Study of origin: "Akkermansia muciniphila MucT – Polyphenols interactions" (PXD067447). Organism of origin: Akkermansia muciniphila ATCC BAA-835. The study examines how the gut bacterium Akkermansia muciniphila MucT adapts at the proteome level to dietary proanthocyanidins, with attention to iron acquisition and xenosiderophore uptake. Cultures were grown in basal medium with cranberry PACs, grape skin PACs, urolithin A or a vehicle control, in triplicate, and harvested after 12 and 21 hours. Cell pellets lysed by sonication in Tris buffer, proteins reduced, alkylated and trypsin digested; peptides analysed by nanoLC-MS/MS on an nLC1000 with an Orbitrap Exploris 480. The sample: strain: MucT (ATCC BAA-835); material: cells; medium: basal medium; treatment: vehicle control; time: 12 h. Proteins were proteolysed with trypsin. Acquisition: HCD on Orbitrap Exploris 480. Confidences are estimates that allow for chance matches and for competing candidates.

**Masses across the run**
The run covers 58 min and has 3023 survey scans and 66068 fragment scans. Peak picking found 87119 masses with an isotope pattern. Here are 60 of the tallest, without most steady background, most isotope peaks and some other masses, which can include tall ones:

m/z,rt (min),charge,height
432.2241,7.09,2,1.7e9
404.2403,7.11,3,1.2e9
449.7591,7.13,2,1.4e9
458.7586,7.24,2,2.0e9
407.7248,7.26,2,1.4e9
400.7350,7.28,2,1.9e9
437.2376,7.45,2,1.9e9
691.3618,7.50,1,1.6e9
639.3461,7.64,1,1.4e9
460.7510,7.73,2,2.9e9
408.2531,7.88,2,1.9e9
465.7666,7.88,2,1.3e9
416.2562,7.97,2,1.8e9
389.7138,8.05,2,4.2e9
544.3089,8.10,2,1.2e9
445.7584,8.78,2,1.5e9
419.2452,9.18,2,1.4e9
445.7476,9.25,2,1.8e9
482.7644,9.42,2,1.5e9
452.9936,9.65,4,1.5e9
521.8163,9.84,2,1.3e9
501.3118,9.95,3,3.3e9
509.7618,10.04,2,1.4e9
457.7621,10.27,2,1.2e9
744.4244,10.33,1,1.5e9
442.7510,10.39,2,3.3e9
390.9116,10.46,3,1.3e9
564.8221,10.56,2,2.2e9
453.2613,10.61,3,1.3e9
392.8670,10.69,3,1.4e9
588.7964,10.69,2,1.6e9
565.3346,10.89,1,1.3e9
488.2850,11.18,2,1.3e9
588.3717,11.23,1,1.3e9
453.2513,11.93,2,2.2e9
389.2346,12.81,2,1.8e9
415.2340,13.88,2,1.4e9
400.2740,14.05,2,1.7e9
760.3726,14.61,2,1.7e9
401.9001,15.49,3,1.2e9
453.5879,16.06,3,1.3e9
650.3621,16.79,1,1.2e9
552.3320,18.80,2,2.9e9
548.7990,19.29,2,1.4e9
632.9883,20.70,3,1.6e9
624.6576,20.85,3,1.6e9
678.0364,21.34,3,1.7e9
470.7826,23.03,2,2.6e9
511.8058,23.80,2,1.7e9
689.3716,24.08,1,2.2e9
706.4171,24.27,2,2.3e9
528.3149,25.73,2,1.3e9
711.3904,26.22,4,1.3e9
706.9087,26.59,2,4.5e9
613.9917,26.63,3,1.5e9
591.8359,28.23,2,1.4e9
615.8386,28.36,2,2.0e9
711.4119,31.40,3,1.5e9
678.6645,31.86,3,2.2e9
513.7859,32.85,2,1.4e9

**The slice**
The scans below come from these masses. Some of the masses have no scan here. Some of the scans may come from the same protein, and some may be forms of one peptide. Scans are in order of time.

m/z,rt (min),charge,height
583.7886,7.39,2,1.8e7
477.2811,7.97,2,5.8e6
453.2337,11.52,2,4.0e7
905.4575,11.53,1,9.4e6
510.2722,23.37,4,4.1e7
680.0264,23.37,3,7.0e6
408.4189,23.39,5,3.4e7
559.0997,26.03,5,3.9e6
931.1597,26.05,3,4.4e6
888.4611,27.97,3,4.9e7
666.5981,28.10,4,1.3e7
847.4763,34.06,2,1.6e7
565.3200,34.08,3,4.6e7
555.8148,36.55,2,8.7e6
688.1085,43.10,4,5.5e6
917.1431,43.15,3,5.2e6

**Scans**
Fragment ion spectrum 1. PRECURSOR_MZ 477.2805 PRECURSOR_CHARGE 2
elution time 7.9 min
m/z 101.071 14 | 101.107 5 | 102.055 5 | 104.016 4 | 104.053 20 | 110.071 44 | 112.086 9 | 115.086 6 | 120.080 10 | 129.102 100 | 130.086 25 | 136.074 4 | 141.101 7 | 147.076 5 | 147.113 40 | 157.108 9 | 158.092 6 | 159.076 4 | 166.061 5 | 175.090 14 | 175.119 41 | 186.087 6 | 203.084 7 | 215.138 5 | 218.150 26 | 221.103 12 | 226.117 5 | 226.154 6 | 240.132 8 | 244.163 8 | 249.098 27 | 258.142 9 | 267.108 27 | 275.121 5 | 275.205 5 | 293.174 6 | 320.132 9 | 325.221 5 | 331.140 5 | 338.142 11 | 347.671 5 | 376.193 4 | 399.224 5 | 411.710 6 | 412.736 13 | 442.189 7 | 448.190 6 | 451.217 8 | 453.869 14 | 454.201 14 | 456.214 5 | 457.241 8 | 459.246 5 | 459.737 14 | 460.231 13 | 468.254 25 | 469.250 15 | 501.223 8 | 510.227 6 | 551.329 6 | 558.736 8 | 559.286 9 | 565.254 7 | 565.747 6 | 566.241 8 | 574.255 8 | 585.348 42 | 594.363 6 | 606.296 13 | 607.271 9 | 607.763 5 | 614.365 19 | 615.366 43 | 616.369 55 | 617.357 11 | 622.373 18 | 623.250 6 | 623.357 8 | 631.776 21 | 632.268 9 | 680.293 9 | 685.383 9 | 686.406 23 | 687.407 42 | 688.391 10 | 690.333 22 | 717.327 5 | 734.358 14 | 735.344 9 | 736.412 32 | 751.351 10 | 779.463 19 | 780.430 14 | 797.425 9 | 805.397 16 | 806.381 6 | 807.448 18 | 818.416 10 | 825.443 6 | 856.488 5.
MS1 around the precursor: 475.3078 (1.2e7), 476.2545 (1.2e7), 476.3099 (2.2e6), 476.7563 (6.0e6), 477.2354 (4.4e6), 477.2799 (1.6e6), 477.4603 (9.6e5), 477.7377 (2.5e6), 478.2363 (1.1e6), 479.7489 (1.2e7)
Fragment matches:
ion	m/z
y1-18	129.102
y1	147.113
b7	736.412
y2	218.150
y1-17	130.086
b8	807.448
b6	622.373
y8-17	780.430
imm. R-17	112.086
y6-18^2	293.174
b5	551.329
imm. K	101.107
Rank 1: RPPLSANAK (90%)

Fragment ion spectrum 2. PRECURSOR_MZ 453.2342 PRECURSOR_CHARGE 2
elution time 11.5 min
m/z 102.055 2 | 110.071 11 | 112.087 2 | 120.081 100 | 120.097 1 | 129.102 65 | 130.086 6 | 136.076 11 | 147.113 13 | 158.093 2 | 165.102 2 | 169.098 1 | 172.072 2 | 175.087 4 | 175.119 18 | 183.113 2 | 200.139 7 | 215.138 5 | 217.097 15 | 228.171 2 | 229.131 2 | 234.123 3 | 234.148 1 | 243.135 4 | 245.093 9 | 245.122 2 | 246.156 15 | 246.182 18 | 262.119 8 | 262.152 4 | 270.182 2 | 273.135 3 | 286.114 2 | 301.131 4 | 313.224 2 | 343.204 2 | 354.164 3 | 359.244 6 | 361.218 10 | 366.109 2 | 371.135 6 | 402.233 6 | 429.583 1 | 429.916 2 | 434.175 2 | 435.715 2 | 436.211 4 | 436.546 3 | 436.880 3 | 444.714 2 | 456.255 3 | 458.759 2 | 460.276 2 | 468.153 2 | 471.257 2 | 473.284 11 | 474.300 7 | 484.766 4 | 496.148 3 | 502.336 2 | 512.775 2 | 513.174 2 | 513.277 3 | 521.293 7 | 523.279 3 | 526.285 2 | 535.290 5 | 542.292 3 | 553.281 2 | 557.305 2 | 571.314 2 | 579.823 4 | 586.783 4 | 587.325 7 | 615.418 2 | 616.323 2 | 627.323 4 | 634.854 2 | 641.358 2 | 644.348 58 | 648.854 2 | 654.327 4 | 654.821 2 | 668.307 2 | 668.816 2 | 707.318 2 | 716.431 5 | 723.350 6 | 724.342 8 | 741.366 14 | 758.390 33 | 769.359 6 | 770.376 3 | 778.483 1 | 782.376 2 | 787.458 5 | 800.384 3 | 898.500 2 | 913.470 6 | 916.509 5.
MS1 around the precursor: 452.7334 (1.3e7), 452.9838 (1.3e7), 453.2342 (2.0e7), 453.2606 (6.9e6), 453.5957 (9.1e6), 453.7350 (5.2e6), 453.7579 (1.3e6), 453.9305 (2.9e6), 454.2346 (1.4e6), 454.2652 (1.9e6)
Fragment matches:
ion	m/z
imm. F	120.081
y6	644.348
y7	758.390
y1	175.119
y2	246.156
y7-17	741.366
y4	473.284
b2-17	245.093
b2	262.119
y5	587.325
y3	359.244
b3-18	301.131
y6-17	627.323
a2	234.123
y4-17	456.255
y1-17	158.093
int(NG)	172.072
int(NGN)	286.114
parent-17^2	444.714
y2-17	229.131
imm. R-17	112.087
Rank 1: FNGNNIAR (99%)
Likely interfering peptide: AKLEEAGAKVDVK [z=3] - y1 147.113, b2 200.139, y2 246.182, b3 313.224, y4 460.276, y7 716.431, b9 898.500, y9 916.509

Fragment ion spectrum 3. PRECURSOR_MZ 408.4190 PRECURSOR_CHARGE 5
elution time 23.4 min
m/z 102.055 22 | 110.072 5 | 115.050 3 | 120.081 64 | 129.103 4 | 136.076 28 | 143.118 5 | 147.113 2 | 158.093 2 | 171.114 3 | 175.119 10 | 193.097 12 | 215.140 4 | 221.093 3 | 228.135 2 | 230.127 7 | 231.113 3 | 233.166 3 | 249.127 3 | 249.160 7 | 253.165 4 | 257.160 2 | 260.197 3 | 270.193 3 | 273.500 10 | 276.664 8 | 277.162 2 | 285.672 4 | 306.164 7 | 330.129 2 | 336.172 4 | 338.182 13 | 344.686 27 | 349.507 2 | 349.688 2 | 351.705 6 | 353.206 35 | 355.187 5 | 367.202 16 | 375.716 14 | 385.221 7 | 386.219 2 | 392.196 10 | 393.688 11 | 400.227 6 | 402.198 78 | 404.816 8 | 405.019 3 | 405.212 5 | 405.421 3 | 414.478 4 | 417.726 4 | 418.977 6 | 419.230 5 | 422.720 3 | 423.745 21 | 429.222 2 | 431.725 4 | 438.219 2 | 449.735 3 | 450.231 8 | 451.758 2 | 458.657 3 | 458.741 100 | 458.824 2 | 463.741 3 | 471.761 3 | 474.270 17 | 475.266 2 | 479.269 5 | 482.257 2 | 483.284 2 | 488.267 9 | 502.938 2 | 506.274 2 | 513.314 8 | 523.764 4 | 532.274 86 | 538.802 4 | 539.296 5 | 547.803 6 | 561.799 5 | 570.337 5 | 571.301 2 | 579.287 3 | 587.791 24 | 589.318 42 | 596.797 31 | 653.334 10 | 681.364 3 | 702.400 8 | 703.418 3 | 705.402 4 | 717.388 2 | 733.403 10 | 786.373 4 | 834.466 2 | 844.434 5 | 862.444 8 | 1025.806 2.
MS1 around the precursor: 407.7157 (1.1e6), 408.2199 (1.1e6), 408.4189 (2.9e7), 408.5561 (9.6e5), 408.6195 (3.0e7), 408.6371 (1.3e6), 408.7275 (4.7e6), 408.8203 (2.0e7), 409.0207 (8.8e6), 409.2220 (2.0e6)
Fragment matches:
ion	m/z
y7^2	458.741
y8^2	532.274
y6^2	402.198
imm. F	120.081
y9^2	596.797
imm. Y	136.076
y5^2	344.686
y9-18^2	587.791
imm. E	102.055
b7^2	423.745
b6^2	367.202
y2	338.182
int(GY-28)	193.097
y6-17^2	393.688
b6	733.403
y1	175.119
y10^2	653.334
b8^2	488.267
y7-17^2	450.231
b4	513.314
b5-18^2	276.664
parent-18^5	404.816
b3	385.221
y7^3	306.164
y5^3	230.127
int(RDK)	400.227
b5	570.337
y8^3	355.187
b8-18^2	479.269
imm. H	110.072
b9^2	561.799
b5^2	285.672
a6	705.402
y5-17^2	336.172
b2-17	253.165
y6-17	786.373
y8-17^2	523.764
parent-17^5	405.019
y7-18^2	449.735
int(GY)	221.093
b2	270.193
b5-17^2	277.162
y1-17	158.093
b4^2	257.160
b12^3	502.938
Rank 1: LRDKGYIEFLDRGHYR (99%)

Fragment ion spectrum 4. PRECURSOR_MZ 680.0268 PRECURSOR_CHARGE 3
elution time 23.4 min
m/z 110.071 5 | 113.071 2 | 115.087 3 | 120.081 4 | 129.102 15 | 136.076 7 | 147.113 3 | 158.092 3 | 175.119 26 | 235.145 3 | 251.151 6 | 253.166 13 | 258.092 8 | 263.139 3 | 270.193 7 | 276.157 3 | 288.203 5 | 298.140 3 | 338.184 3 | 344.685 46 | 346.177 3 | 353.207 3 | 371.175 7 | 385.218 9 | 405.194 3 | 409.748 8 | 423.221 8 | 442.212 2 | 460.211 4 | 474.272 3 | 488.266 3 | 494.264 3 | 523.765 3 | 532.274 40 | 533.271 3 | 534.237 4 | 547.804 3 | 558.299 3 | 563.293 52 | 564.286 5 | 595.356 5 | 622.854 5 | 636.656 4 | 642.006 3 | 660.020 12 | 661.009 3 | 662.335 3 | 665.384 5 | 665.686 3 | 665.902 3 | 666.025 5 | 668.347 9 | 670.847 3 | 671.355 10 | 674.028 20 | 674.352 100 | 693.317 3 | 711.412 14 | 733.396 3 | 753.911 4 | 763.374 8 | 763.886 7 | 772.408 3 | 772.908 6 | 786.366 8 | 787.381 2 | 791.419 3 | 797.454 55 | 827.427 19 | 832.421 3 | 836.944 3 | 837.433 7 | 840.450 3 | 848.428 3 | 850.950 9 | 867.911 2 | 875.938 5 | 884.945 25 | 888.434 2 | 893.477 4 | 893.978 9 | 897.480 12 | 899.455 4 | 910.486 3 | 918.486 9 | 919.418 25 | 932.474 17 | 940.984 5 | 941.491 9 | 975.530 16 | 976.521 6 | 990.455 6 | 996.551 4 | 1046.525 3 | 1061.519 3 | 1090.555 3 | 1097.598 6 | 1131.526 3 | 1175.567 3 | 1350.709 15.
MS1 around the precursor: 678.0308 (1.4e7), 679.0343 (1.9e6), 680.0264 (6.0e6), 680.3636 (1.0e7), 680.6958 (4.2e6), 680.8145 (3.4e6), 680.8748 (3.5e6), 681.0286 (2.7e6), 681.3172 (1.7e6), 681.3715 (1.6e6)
The same neutral mass as scan 3, in a different charge state and at about the same time. Recurring here: that scan's b2, b3, b6, b8^2, y1, y2, y5^2 and y8^2.
Fragment matches:
ion	m/z
parent-17^3	674.352
y5^2	344.685
y8^2	532.274
y1	175.119
y14^2	884.945
parent-18^3	674.028
y13^2	827.427
b15^2	932.474
b8	975.530
b11	1350.709
b2-17	253.166
b3	385.218
b14^2	850.950
y6-17	786.366
y12^2	763.374
imm. Y	136.076
b2	270.193
imm. H	110.071
y14-18^2	875.938
b12^2	753.911
imm. F	120.081
y7-17	899.455
b6	733.396
y2	338.184
y8-17	1046.525
y9-17	1175.567
b8^2	488.266
y8-17^2	523.765
y1-17	158.092
Rank 1: LRDKGYIEFLDRGHYR (99%)
Likely interfering peptide: VYTVGEPTPLQR [z=2] - b2 263.139, y6 711.412, y8 897.480, y9 996.551, y10 1097.598

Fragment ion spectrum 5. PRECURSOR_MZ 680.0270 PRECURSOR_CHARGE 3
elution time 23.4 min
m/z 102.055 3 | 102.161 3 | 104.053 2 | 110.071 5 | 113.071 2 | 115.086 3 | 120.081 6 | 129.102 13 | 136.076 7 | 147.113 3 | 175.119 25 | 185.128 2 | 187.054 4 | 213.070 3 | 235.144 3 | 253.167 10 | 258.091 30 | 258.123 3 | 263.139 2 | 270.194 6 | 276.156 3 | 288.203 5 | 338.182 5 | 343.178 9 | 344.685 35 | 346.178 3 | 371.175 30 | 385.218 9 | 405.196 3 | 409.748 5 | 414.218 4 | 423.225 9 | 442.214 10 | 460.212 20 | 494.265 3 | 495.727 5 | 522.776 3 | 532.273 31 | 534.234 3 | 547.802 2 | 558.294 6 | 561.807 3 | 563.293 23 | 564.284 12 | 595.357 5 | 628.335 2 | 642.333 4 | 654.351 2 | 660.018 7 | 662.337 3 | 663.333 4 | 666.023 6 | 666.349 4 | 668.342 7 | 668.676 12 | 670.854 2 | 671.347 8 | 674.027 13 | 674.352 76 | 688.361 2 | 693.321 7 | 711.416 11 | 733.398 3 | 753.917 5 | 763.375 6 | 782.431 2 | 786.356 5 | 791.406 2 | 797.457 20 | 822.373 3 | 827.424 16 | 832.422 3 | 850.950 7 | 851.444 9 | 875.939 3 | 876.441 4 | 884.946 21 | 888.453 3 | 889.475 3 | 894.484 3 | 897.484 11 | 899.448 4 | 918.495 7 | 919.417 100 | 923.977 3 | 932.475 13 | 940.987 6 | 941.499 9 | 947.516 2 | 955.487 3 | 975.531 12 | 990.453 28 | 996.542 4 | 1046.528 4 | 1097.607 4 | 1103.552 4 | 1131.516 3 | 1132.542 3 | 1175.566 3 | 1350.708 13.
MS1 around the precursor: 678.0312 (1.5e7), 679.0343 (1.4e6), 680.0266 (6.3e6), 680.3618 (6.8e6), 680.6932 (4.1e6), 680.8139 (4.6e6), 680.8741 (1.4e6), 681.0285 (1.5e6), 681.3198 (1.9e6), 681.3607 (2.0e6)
The same neutral mass as scan 3, at another charge and at about the same time. Shared peaks include scan 3's b2, b3, b6, b9^2, y1, y2 and y5^2.
Fragment matches:
ion	m/z
parent-17^3	674.352
y5^2	344.685
y4	532.273
y1	175.119
y14^2	884.946
y13^2	827.424
b11	1350.708
b15^2	932.475
parent-18^3	674.027
b8	975.531
b2-17	253.167
b14^2 M+1	851.444
b3	385.218
y5-17	671.347
imm. Y	136.076
b14^2	850.950
y12^2	763.375
b2	270.194
imm. F	120.081
y2	338.182
y6-17	786.356
imm. H	110.071
b12^2	753.917
y7-17	899.448
y15^3	642.333
y14-17^2	876.441
y8-17	1046.528
y4-17^2	258.123
b6	733.398
b9^2	561.807
y9-17	1175.566
b15-17^2	923.977
imm. E	102.055
y14-18^2	875.939
y5	688.361
b13^2	782.431
Rank 1: LRDKGYIEFLDRGHYR (99%)

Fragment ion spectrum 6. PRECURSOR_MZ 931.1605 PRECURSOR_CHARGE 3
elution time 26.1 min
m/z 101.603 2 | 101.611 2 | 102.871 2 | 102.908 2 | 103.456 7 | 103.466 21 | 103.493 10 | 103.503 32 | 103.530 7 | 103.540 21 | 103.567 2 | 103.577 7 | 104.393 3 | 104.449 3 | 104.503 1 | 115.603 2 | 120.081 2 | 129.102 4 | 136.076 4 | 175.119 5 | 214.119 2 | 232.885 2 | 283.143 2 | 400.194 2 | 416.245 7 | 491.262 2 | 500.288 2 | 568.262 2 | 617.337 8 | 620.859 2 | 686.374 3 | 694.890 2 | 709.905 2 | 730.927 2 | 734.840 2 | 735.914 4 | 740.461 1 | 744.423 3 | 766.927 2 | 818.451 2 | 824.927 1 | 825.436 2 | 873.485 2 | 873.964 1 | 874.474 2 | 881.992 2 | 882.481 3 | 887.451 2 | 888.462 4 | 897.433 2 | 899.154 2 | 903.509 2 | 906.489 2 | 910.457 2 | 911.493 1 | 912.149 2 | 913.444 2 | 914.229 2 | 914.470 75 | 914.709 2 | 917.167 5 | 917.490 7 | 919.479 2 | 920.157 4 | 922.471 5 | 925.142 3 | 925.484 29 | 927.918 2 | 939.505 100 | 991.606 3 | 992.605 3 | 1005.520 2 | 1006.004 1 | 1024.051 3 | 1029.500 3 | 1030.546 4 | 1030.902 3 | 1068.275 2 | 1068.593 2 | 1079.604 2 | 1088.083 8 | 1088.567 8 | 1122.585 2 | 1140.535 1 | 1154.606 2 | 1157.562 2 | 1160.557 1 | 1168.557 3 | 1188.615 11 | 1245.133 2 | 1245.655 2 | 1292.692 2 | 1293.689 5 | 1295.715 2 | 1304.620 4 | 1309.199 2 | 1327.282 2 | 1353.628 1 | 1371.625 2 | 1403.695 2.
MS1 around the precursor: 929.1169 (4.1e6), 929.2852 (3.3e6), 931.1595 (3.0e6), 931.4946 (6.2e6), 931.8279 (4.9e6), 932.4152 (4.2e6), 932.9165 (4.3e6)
Fragment matches:
ion	m/z
b15^2	939.505
y8	914.470
parent-17^3	925.484
y20^2	1188.615
y5	617.337
b18^2	1088.083
b3	416.245
y1	175.119
y22^3	888.462
y11	1304.620
b12-17^2	735.914
parent-18^3	925.142
b12^2	744.423
y9	1029.500
b11-17^2	686.374
b10-17^2	620.859
y10	1157.562
y12	1403.695
b22^2	1309.199
imm. F	120.081
b14-17^2	873.485
b11^2	694.890
y8-17	897.433
y3-17	400.194
b19-18^2	1122.585
b8-17^2	500.288
b21^2	1245.133
b14^2	881.992
y10-17	1140.535
Rank 1: KMRPLRPHIQMVFQDPAESLNQR (90%)

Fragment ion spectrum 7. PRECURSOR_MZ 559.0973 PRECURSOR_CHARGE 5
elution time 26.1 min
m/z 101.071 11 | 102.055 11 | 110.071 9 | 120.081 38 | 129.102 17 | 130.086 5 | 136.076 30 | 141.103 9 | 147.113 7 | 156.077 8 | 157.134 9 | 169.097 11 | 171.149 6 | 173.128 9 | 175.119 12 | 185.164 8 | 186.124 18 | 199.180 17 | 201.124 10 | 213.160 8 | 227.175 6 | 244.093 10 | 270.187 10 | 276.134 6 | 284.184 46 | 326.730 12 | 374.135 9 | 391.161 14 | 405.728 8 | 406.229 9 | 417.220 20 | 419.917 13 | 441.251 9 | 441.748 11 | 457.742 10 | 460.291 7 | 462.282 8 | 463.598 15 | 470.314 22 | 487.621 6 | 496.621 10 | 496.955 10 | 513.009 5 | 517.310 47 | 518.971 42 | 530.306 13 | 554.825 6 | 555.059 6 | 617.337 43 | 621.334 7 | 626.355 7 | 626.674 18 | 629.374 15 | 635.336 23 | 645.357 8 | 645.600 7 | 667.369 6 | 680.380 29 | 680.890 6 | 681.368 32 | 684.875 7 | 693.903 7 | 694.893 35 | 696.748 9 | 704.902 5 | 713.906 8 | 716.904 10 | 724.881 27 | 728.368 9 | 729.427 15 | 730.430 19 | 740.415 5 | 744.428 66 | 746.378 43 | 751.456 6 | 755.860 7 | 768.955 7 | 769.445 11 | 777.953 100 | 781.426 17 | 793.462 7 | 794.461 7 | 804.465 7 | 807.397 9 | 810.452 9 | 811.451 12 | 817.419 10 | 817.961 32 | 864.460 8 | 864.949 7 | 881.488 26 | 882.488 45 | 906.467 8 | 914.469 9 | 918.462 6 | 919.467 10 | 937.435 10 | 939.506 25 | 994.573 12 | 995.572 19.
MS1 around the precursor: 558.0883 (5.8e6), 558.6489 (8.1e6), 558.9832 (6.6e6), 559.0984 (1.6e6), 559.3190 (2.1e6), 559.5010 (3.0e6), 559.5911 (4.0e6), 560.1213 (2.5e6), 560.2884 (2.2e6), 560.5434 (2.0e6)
The same neutral mass as scan 6, at another charge and at about the same time. The peaks in common include that scan's b11^2, b12^2, b15^2, y1, y5 and y8.
Fragment matches:
ion	m/z
b12^2	744.428
y5	617.337
y6	746.378
imm. F	120.081
b11^2	694.893
b13^2	817.961
b15^2	939.506
y3	417.220
b15^3	626.674
b10^2	629.374
b11^3	463.598
int(FQD)	391.161
y4	530.306
b10^3	419.917
y1	175.119
imm. Q	101.071
imm. E	102.055
b12^3 M+1	496.955
y7	817.419
b12^3	496.621
y8^2	457.742
y6-18	728.368
imm. H	110.071
y8	914.469
Rank 1: KMRPLRPHIQMVFQDPAESLNQR (99%)
Likely interfering peptide: IEARPTAAALYGTALR [z=3] - y4 460.291, y5 517.310, y7 793.462, b8 810.452, b9 881.488, b10 994.573

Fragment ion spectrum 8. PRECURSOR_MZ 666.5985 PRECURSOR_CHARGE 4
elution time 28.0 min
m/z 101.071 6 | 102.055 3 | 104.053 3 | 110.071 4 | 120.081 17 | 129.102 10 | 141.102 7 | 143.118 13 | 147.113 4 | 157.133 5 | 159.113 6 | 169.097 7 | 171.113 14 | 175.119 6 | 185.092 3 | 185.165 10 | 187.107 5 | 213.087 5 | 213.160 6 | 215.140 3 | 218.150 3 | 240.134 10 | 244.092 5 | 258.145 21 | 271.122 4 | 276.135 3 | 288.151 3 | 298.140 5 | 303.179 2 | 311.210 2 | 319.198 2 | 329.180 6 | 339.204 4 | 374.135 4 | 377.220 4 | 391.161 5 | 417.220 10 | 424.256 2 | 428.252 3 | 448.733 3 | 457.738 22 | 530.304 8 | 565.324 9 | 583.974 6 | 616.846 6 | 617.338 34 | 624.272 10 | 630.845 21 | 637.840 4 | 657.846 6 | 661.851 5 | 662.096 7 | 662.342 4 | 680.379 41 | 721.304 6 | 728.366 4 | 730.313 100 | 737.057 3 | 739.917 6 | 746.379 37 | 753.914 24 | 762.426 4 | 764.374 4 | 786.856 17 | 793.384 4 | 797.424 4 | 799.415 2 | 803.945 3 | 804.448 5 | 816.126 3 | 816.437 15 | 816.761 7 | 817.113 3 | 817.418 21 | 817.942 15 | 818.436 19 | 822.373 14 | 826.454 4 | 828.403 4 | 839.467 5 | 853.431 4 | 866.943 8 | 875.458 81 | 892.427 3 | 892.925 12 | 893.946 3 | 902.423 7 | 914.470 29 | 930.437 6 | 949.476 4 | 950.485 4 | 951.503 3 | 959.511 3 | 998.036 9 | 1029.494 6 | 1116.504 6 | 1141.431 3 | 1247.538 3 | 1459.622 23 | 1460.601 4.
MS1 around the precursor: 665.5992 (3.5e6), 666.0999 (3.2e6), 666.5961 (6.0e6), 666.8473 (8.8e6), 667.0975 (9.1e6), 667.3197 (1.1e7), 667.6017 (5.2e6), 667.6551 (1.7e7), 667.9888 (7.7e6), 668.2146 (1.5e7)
Relative to scan 7, this peptide measures about 128.09 Da lighter. Shared peaks include scan 7's y1, y3, y4, y5, y6, y7, y8 and y8^2. Moved by the same mass, divided by the ion's charge: that scan's b10^2 to 565.324 (b9^2 here), b10^3 to 377.220 (b9^3 here), b11^2 to 630.845 (b10^2 here), b12^2 to 680.379 (b11^2 here), b13^2 to 753.914 (b12^2 here).
Fragment matches:
ion	m/z
b14^2	875.458
b11^2	680.379
y6	746.379
y5	617.338
y8	914.470
b12^2	753.914
y8^2	457.738
y7	817.418
b10^2	630.845
imm. F	120.081
b13^2	817.942
y3	417.220
b9^2	565.324
y4	530.304
b14-17^2	866.943
int(PA)	169.097
int(PA-28)	141.102
parent-18^4	662.096
y9	1029.494
b14^3	583.974
y1	175.119
imm. Q	101.071
int(FQD)	391.161
int(QD)	244.092
int(PAE)	298.140
int(DP)	213.087
b9^3	377.220
y6-18	728.366
parent-17^4	662.342
imm. H	110.071
b2-17	271.122
y8-18^2	448.733
imm. M	104.053
b16^2	959.511
imm. E	102.055
b2	288.151
int(DP-28)	185.092
int(FQ)	276.135
y2	303.179
Rank 1: MRPLRPHIQMVFQDPAESLNQR (99%)
Likely interfering peptide: VASVAIPDMGEHDVMETAK [z=3] - y1 147.113, b2 171.113, y2 218.150, b3 258.145, y3 319.198, b5 428.252, y8 930.437, y10 1116.504, y11 1247.538, y13 1459.622

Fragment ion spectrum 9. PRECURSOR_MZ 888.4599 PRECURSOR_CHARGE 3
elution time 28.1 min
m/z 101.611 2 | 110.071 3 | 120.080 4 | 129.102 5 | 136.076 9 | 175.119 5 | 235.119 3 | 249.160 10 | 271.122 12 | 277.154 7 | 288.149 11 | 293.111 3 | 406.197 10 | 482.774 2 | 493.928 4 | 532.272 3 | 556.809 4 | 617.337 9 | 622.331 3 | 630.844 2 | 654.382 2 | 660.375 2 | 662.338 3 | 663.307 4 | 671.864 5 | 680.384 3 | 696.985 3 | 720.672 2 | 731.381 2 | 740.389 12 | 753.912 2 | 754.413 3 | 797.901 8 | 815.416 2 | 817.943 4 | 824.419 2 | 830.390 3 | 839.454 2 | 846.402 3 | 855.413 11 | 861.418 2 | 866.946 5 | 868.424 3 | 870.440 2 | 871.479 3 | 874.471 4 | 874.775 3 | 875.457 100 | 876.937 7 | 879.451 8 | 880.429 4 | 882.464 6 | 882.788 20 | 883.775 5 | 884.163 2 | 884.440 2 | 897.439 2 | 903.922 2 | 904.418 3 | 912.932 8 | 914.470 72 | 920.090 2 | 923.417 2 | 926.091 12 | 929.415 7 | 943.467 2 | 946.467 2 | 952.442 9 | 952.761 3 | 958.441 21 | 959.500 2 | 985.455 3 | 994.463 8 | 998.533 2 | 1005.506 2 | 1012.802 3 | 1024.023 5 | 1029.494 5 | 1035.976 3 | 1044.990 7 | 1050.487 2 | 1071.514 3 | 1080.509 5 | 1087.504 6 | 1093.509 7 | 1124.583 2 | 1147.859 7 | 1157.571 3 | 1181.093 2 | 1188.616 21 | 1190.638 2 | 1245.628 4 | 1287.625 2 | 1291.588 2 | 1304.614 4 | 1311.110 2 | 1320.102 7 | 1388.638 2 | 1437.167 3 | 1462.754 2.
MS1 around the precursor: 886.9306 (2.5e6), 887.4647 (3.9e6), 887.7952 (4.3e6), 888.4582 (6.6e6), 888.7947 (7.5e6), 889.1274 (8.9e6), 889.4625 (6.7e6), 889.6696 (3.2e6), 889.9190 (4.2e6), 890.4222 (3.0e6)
The same neutral mass as scan 8, in a different charge state and at about the same time. The peaks in common include that scan's b12^2, b13^2, b14^2, b16^2, y1, y5, y8 and y9.
Fragment matches:
ion	m/z
b14^2	875.457
y8	914.470
y20^2	1188.616
parent-17^3	882.788
b2-17	271.122
b2	288.149
y5	617.337
parent-18^3	882.464
b17^2	1024.023
b14-17^2	866.946
y1	175.119
y9	1029.494
b11-17^2	671.864
y11	1304.614
b9-17^2	556.809
b13^2	817.943
imm. F	120.080
b10-17^2	622.331
b11^2	680.384
int(PH)	235.119
b7-17	871.479
imm. H	110.071
b12^2 M+1	754.413
b16^2	959.500
b5	654.382
b20^2	1181.093
y17^2	1005.506
y8-17	897.439
b10^2	630.844
b12^2	753.912
Rank 1: MRPLRPHIQMVFQDPAESLNQR (99%)

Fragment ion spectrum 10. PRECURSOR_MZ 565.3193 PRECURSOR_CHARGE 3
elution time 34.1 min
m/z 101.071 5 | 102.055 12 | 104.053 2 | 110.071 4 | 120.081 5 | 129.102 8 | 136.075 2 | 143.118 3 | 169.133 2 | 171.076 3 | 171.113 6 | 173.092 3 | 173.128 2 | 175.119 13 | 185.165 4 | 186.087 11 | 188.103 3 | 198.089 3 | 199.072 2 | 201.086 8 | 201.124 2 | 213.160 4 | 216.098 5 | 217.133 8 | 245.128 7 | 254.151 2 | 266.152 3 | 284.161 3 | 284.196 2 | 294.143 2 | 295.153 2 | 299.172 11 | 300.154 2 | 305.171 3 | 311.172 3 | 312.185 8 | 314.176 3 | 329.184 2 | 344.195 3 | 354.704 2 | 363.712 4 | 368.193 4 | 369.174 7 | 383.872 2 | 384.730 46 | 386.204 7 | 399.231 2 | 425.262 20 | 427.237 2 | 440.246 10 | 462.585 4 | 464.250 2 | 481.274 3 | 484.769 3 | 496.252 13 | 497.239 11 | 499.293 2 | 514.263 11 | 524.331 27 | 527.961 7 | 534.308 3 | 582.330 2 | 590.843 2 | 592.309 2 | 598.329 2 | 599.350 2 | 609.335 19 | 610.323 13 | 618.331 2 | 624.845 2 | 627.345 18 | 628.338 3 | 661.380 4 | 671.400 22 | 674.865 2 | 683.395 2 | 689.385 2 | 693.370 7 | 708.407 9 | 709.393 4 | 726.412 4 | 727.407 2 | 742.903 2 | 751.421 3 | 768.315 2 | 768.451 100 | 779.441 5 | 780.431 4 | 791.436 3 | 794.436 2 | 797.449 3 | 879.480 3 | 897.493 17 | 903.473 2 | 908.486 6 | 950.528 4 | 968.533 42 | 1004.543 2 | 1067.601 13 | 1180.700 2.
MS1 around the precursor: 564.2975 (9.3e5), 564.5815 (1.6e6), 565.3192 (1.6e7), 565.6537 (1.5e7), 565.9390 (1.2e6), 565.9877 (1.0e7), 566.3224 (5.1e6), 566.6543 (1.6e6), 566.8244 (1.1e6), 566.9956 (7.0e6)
Fragment matches:
ion	m/z
y6	768.451
y6^2	384.730
y8	968.533
y4	524.331
y5	671.400
y3	425.262
b6-18	609.335
b6	627.345
y7	897.493
b6-17	610.323
y9	1067.601
y1	175.119
b5-18	496.252
imm. E	102.055
int(GQ)	186.087
b5-17	497.239
int(IGQ)	299.172
b5	514.263
y7-18^2	440.246
b7-18	708.407
int(AE)	201.086
int(PF-28)	217.133
int(PF)	245.128
b4	386.204
b4-17	369.174
int(IG)	171.113
b9-18	908.486
b8-18	779.441
b2	216.098
imm. F	120.081
a1	101.071
imm. H	110.071
b7-17	709.393
int(IV-28)	185.165
y8-18	950.528
int(IV)	213.160
b8-17	780.431
b7	726.412
b4-18	368.193
y6-17	751.421
int(PFV)	344.195
int(IG-28)	143.118
b8	797.449
y9^2	534.308
b3-18	311.172
a2	188.103
y8^2	484.769
int(AE-28)	173.092
b2-18	198.089
y7-18	879.480
b3	329.184
a6	599.350
int(SI)	201.124
y2-17	295.153
y10^2	590.843
y10-17^2	582.330
int(IVA)	284.196
int(VAE)	300.154
b2-17	199.072
int(SI-28)	173.128
Rank 1: QSIGQIVAEPFVIHR (99%)

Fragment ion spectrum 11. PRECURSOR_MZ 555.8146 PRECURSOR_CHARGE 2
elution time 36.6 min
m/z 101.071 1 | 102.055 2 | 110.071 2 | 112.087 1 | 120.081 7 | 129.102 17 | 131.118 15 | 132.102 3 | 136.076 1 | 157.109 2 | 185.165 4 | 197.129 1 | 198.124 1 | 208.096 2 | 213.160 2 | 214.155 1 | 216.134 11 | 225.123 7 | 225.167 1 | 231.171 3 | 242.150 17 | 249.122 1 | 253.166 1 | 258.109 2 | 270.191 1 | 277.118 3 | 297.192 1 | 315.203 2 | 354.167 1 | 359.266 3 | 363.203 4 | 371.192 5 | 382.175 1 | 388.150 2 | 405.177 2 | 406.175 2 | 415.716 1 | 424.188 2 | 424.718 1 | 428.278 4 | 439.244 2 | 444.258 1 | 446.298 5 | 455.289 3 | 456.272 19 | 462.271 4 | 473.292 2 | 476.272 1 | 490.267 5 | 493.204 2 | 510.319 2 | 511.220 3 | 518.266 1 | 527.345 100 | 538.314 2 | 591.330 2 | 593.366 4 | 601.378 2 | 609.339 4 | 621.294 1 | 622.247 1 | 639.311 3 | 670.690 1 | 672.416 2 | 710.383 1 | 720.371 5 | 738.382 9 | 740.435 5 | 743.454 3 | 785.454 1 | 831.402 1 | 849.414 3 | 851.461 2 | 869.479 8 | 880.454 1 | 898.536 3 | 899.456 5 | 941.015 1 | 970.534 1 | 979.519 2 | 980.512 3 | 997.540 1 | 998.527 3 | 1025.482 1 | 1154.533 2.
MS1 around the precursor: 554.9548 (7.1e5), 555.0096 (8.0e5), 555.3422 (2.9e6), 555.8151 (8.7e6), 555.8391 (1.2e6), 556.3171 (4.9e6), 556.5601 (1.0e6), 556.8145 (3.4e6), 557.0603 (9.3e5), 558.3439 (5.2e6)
Fragment matches:
ion	m/z
b2	242.150
y7	869.479
b2-17	225.123
imm. F	120.081
y4	446.298
b3	371.192
y6	740.435
b8^2	490.267
int(FSK)	363.203
y5	593.366
int(FSKV)	462.271
y8-17	980.512
y1	132.102
y3	359.266
y2	231.171
int(EFFS)	511.220
int(EFF)	424.188
y7-18	851.461
imm. E	102.055
y2-18	213.160
int(SKV)	315.203
int(EFF-18)	406.175
b8	979.519
int(QEF)	405.177
a2	214.155
y8	997.540
int(FFS)	382.175
imm. Q	101.071
b4	518.266
b3-17	354.167
b7	880.454
int(SKV-18)	297.192
Rank 1: LQEFFSKVL (99%)

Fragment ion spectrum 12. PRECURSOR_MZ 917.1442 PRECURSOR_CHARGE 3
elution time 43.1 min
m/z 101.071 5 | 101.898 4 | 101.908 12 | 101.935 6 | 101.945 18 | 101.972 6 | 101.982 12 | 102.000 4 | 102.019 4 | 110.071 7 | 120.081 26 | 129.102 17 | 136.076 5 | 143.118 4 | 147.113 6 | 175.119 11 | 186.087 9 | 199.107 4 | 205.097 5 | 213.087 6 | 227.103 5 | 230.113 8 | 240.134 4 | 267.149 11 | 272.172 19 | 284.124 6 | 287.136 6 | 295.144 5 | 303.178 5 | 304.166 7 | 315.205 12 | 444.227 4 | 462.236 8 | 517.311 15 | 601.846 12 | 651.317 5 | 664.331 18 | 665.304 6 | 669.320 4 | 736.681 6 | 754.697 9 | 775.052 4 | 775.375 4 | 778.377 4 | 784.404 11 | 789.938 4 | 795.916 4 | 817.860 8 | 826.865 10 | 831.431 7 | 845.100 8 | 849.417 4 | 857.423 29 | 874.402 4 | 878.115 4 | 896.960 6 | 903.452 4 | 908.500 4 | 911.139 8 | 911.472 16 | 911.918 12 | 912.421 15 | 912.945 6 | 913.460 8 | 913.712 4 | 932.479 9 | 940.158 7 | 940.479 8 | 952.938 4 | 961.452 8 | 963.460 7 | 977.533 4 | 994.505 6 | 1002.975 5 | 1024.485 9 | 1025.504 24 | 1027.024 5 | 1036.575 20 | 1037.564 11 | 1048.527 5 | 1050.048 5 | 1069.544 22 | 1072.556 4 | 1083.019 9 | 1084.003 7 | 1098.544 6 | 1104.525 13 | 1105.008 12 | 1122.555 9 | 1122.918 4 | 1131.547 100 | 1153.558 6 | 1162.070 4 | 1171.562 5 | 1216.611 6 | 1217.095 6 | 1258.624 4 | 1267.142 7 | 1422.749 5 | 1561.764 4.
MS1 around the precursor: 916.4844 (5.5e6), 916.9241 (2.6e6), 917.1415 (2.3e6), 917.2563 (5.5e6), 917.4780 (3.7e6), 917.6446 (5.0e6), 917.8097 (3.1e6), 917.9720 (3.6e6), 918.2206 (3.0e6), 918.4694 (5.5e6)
Fragment matches:
ion	m/z
y15^2	857.423
imm. F	120.081
b10	1036.575
y11^2	664.331
parent-17^3	911.472
y1	175.119
y9	1024.485
parent-18^3	911.139
y17^2	963.460
y10-18	1153.558
y19^2	1048.527
y6	651.317
b14	1422.749
y2	303.178
y10	1171.562
imm. Q	101.071
b19^2	1050.048
b15^2	789.938
y13^2	778.377
a2	143.118
Rank 1: GLLDRVGLPDSAIDRFPFEFSGGQR (90%)

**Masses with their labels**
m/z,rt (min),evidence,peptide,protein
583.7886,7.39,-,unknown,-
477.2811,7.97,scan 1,RPPLSANAK,Type II site-specific deoxyribonuclease (B2ULJ8)
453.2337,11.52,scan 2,FNGNNIAR,"Oligopeptide/dipeptide ABC transporter, ATPase subunit (B2UN54)"
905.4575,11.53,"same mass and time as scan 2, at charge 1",FNGNNIAR,"Oligopeptide/dipeptide ABC transporter, ATPase subunit (B2UN54)"
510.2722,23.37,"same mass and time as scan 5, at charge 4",LRDKGYIEFLDRGHYR,Type II site-specific deoxyribonuclease (B2ULJ8)
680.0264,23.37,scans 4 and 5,LRDKGYIEFLDRGHYR,Type II site-specific deoxyribonuclease (B2ULJ8)
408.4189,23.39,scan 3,LRDKGYIEFLDRGHYR,Type II site-specific deoxyribonuclease (B2ULJ8)
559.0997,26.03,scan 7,KMRPLRPHIQMVFQDPAESLNQR,"Oligopeptide/dipeptide ABC transporter, ATPase subunit (B2UN54)"
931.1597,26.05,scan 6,KMRPLRPHIQMVFQDPAESLNQR,"Oligopeptide/dipeptide ABC transporter, ATPase subunit (B2UN54)"
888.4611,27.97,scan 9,MRPLRPHIQMVFQDPAESLNQR,"Oligopeptide/dipeptide ABC transporter, ATPase subunit (B2UN54)"
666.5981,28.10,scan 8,MRPLRPHIQMVFQDPAESLNQR,"Oligopeptide/dipeptide ABC transporter, ATPase subunit (B2UN54)"
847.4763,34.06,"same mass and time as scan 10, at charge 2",QSIGQIVAEPFVIHR,"Oligopeptide/dipeptide ABC transporter, ATPase subunit (B2UN54)"
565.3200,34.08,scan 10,QSIGQIVAEPFVIHR,"Oligopeptide/dipeptide ABC transporter, ATPase subunit (B2UN54)"
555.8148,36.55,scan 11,LQEFFSKVL,ABC transporter related (B2UKZ4)
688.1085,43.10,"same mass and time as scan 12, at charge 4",GLLDRVGLPDSAIDRFPFEFSGGQR,"Oligopeptide/dipeptide ABC transporter, ATPase subunit (B2UN54)"
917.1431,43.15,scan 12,GLLDRVGLPDSAIDRFPFEFSGGQR,"Oligopeptide/dipeptide ABC transporter, ATPase subunit (B2UN54)"

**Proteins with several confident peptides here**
- Scans 1, 3, 4 and 5: 2 peptides of Type II site-specific deoxyribonuclease (Amuc_1564, B2ULJ8). These scans cover residues 128-136 and 239-254 of its 256 residues.
- Scans 2, 6, 7, 8, 9, 10 and 12: 5 peptides of Oligopeptide/dipeptide ABC transporter, ATPase subunit (Amuc_1851, B2UN54). These scans cover residues 75-82, 87-124 and 137-161 of its 335 residues.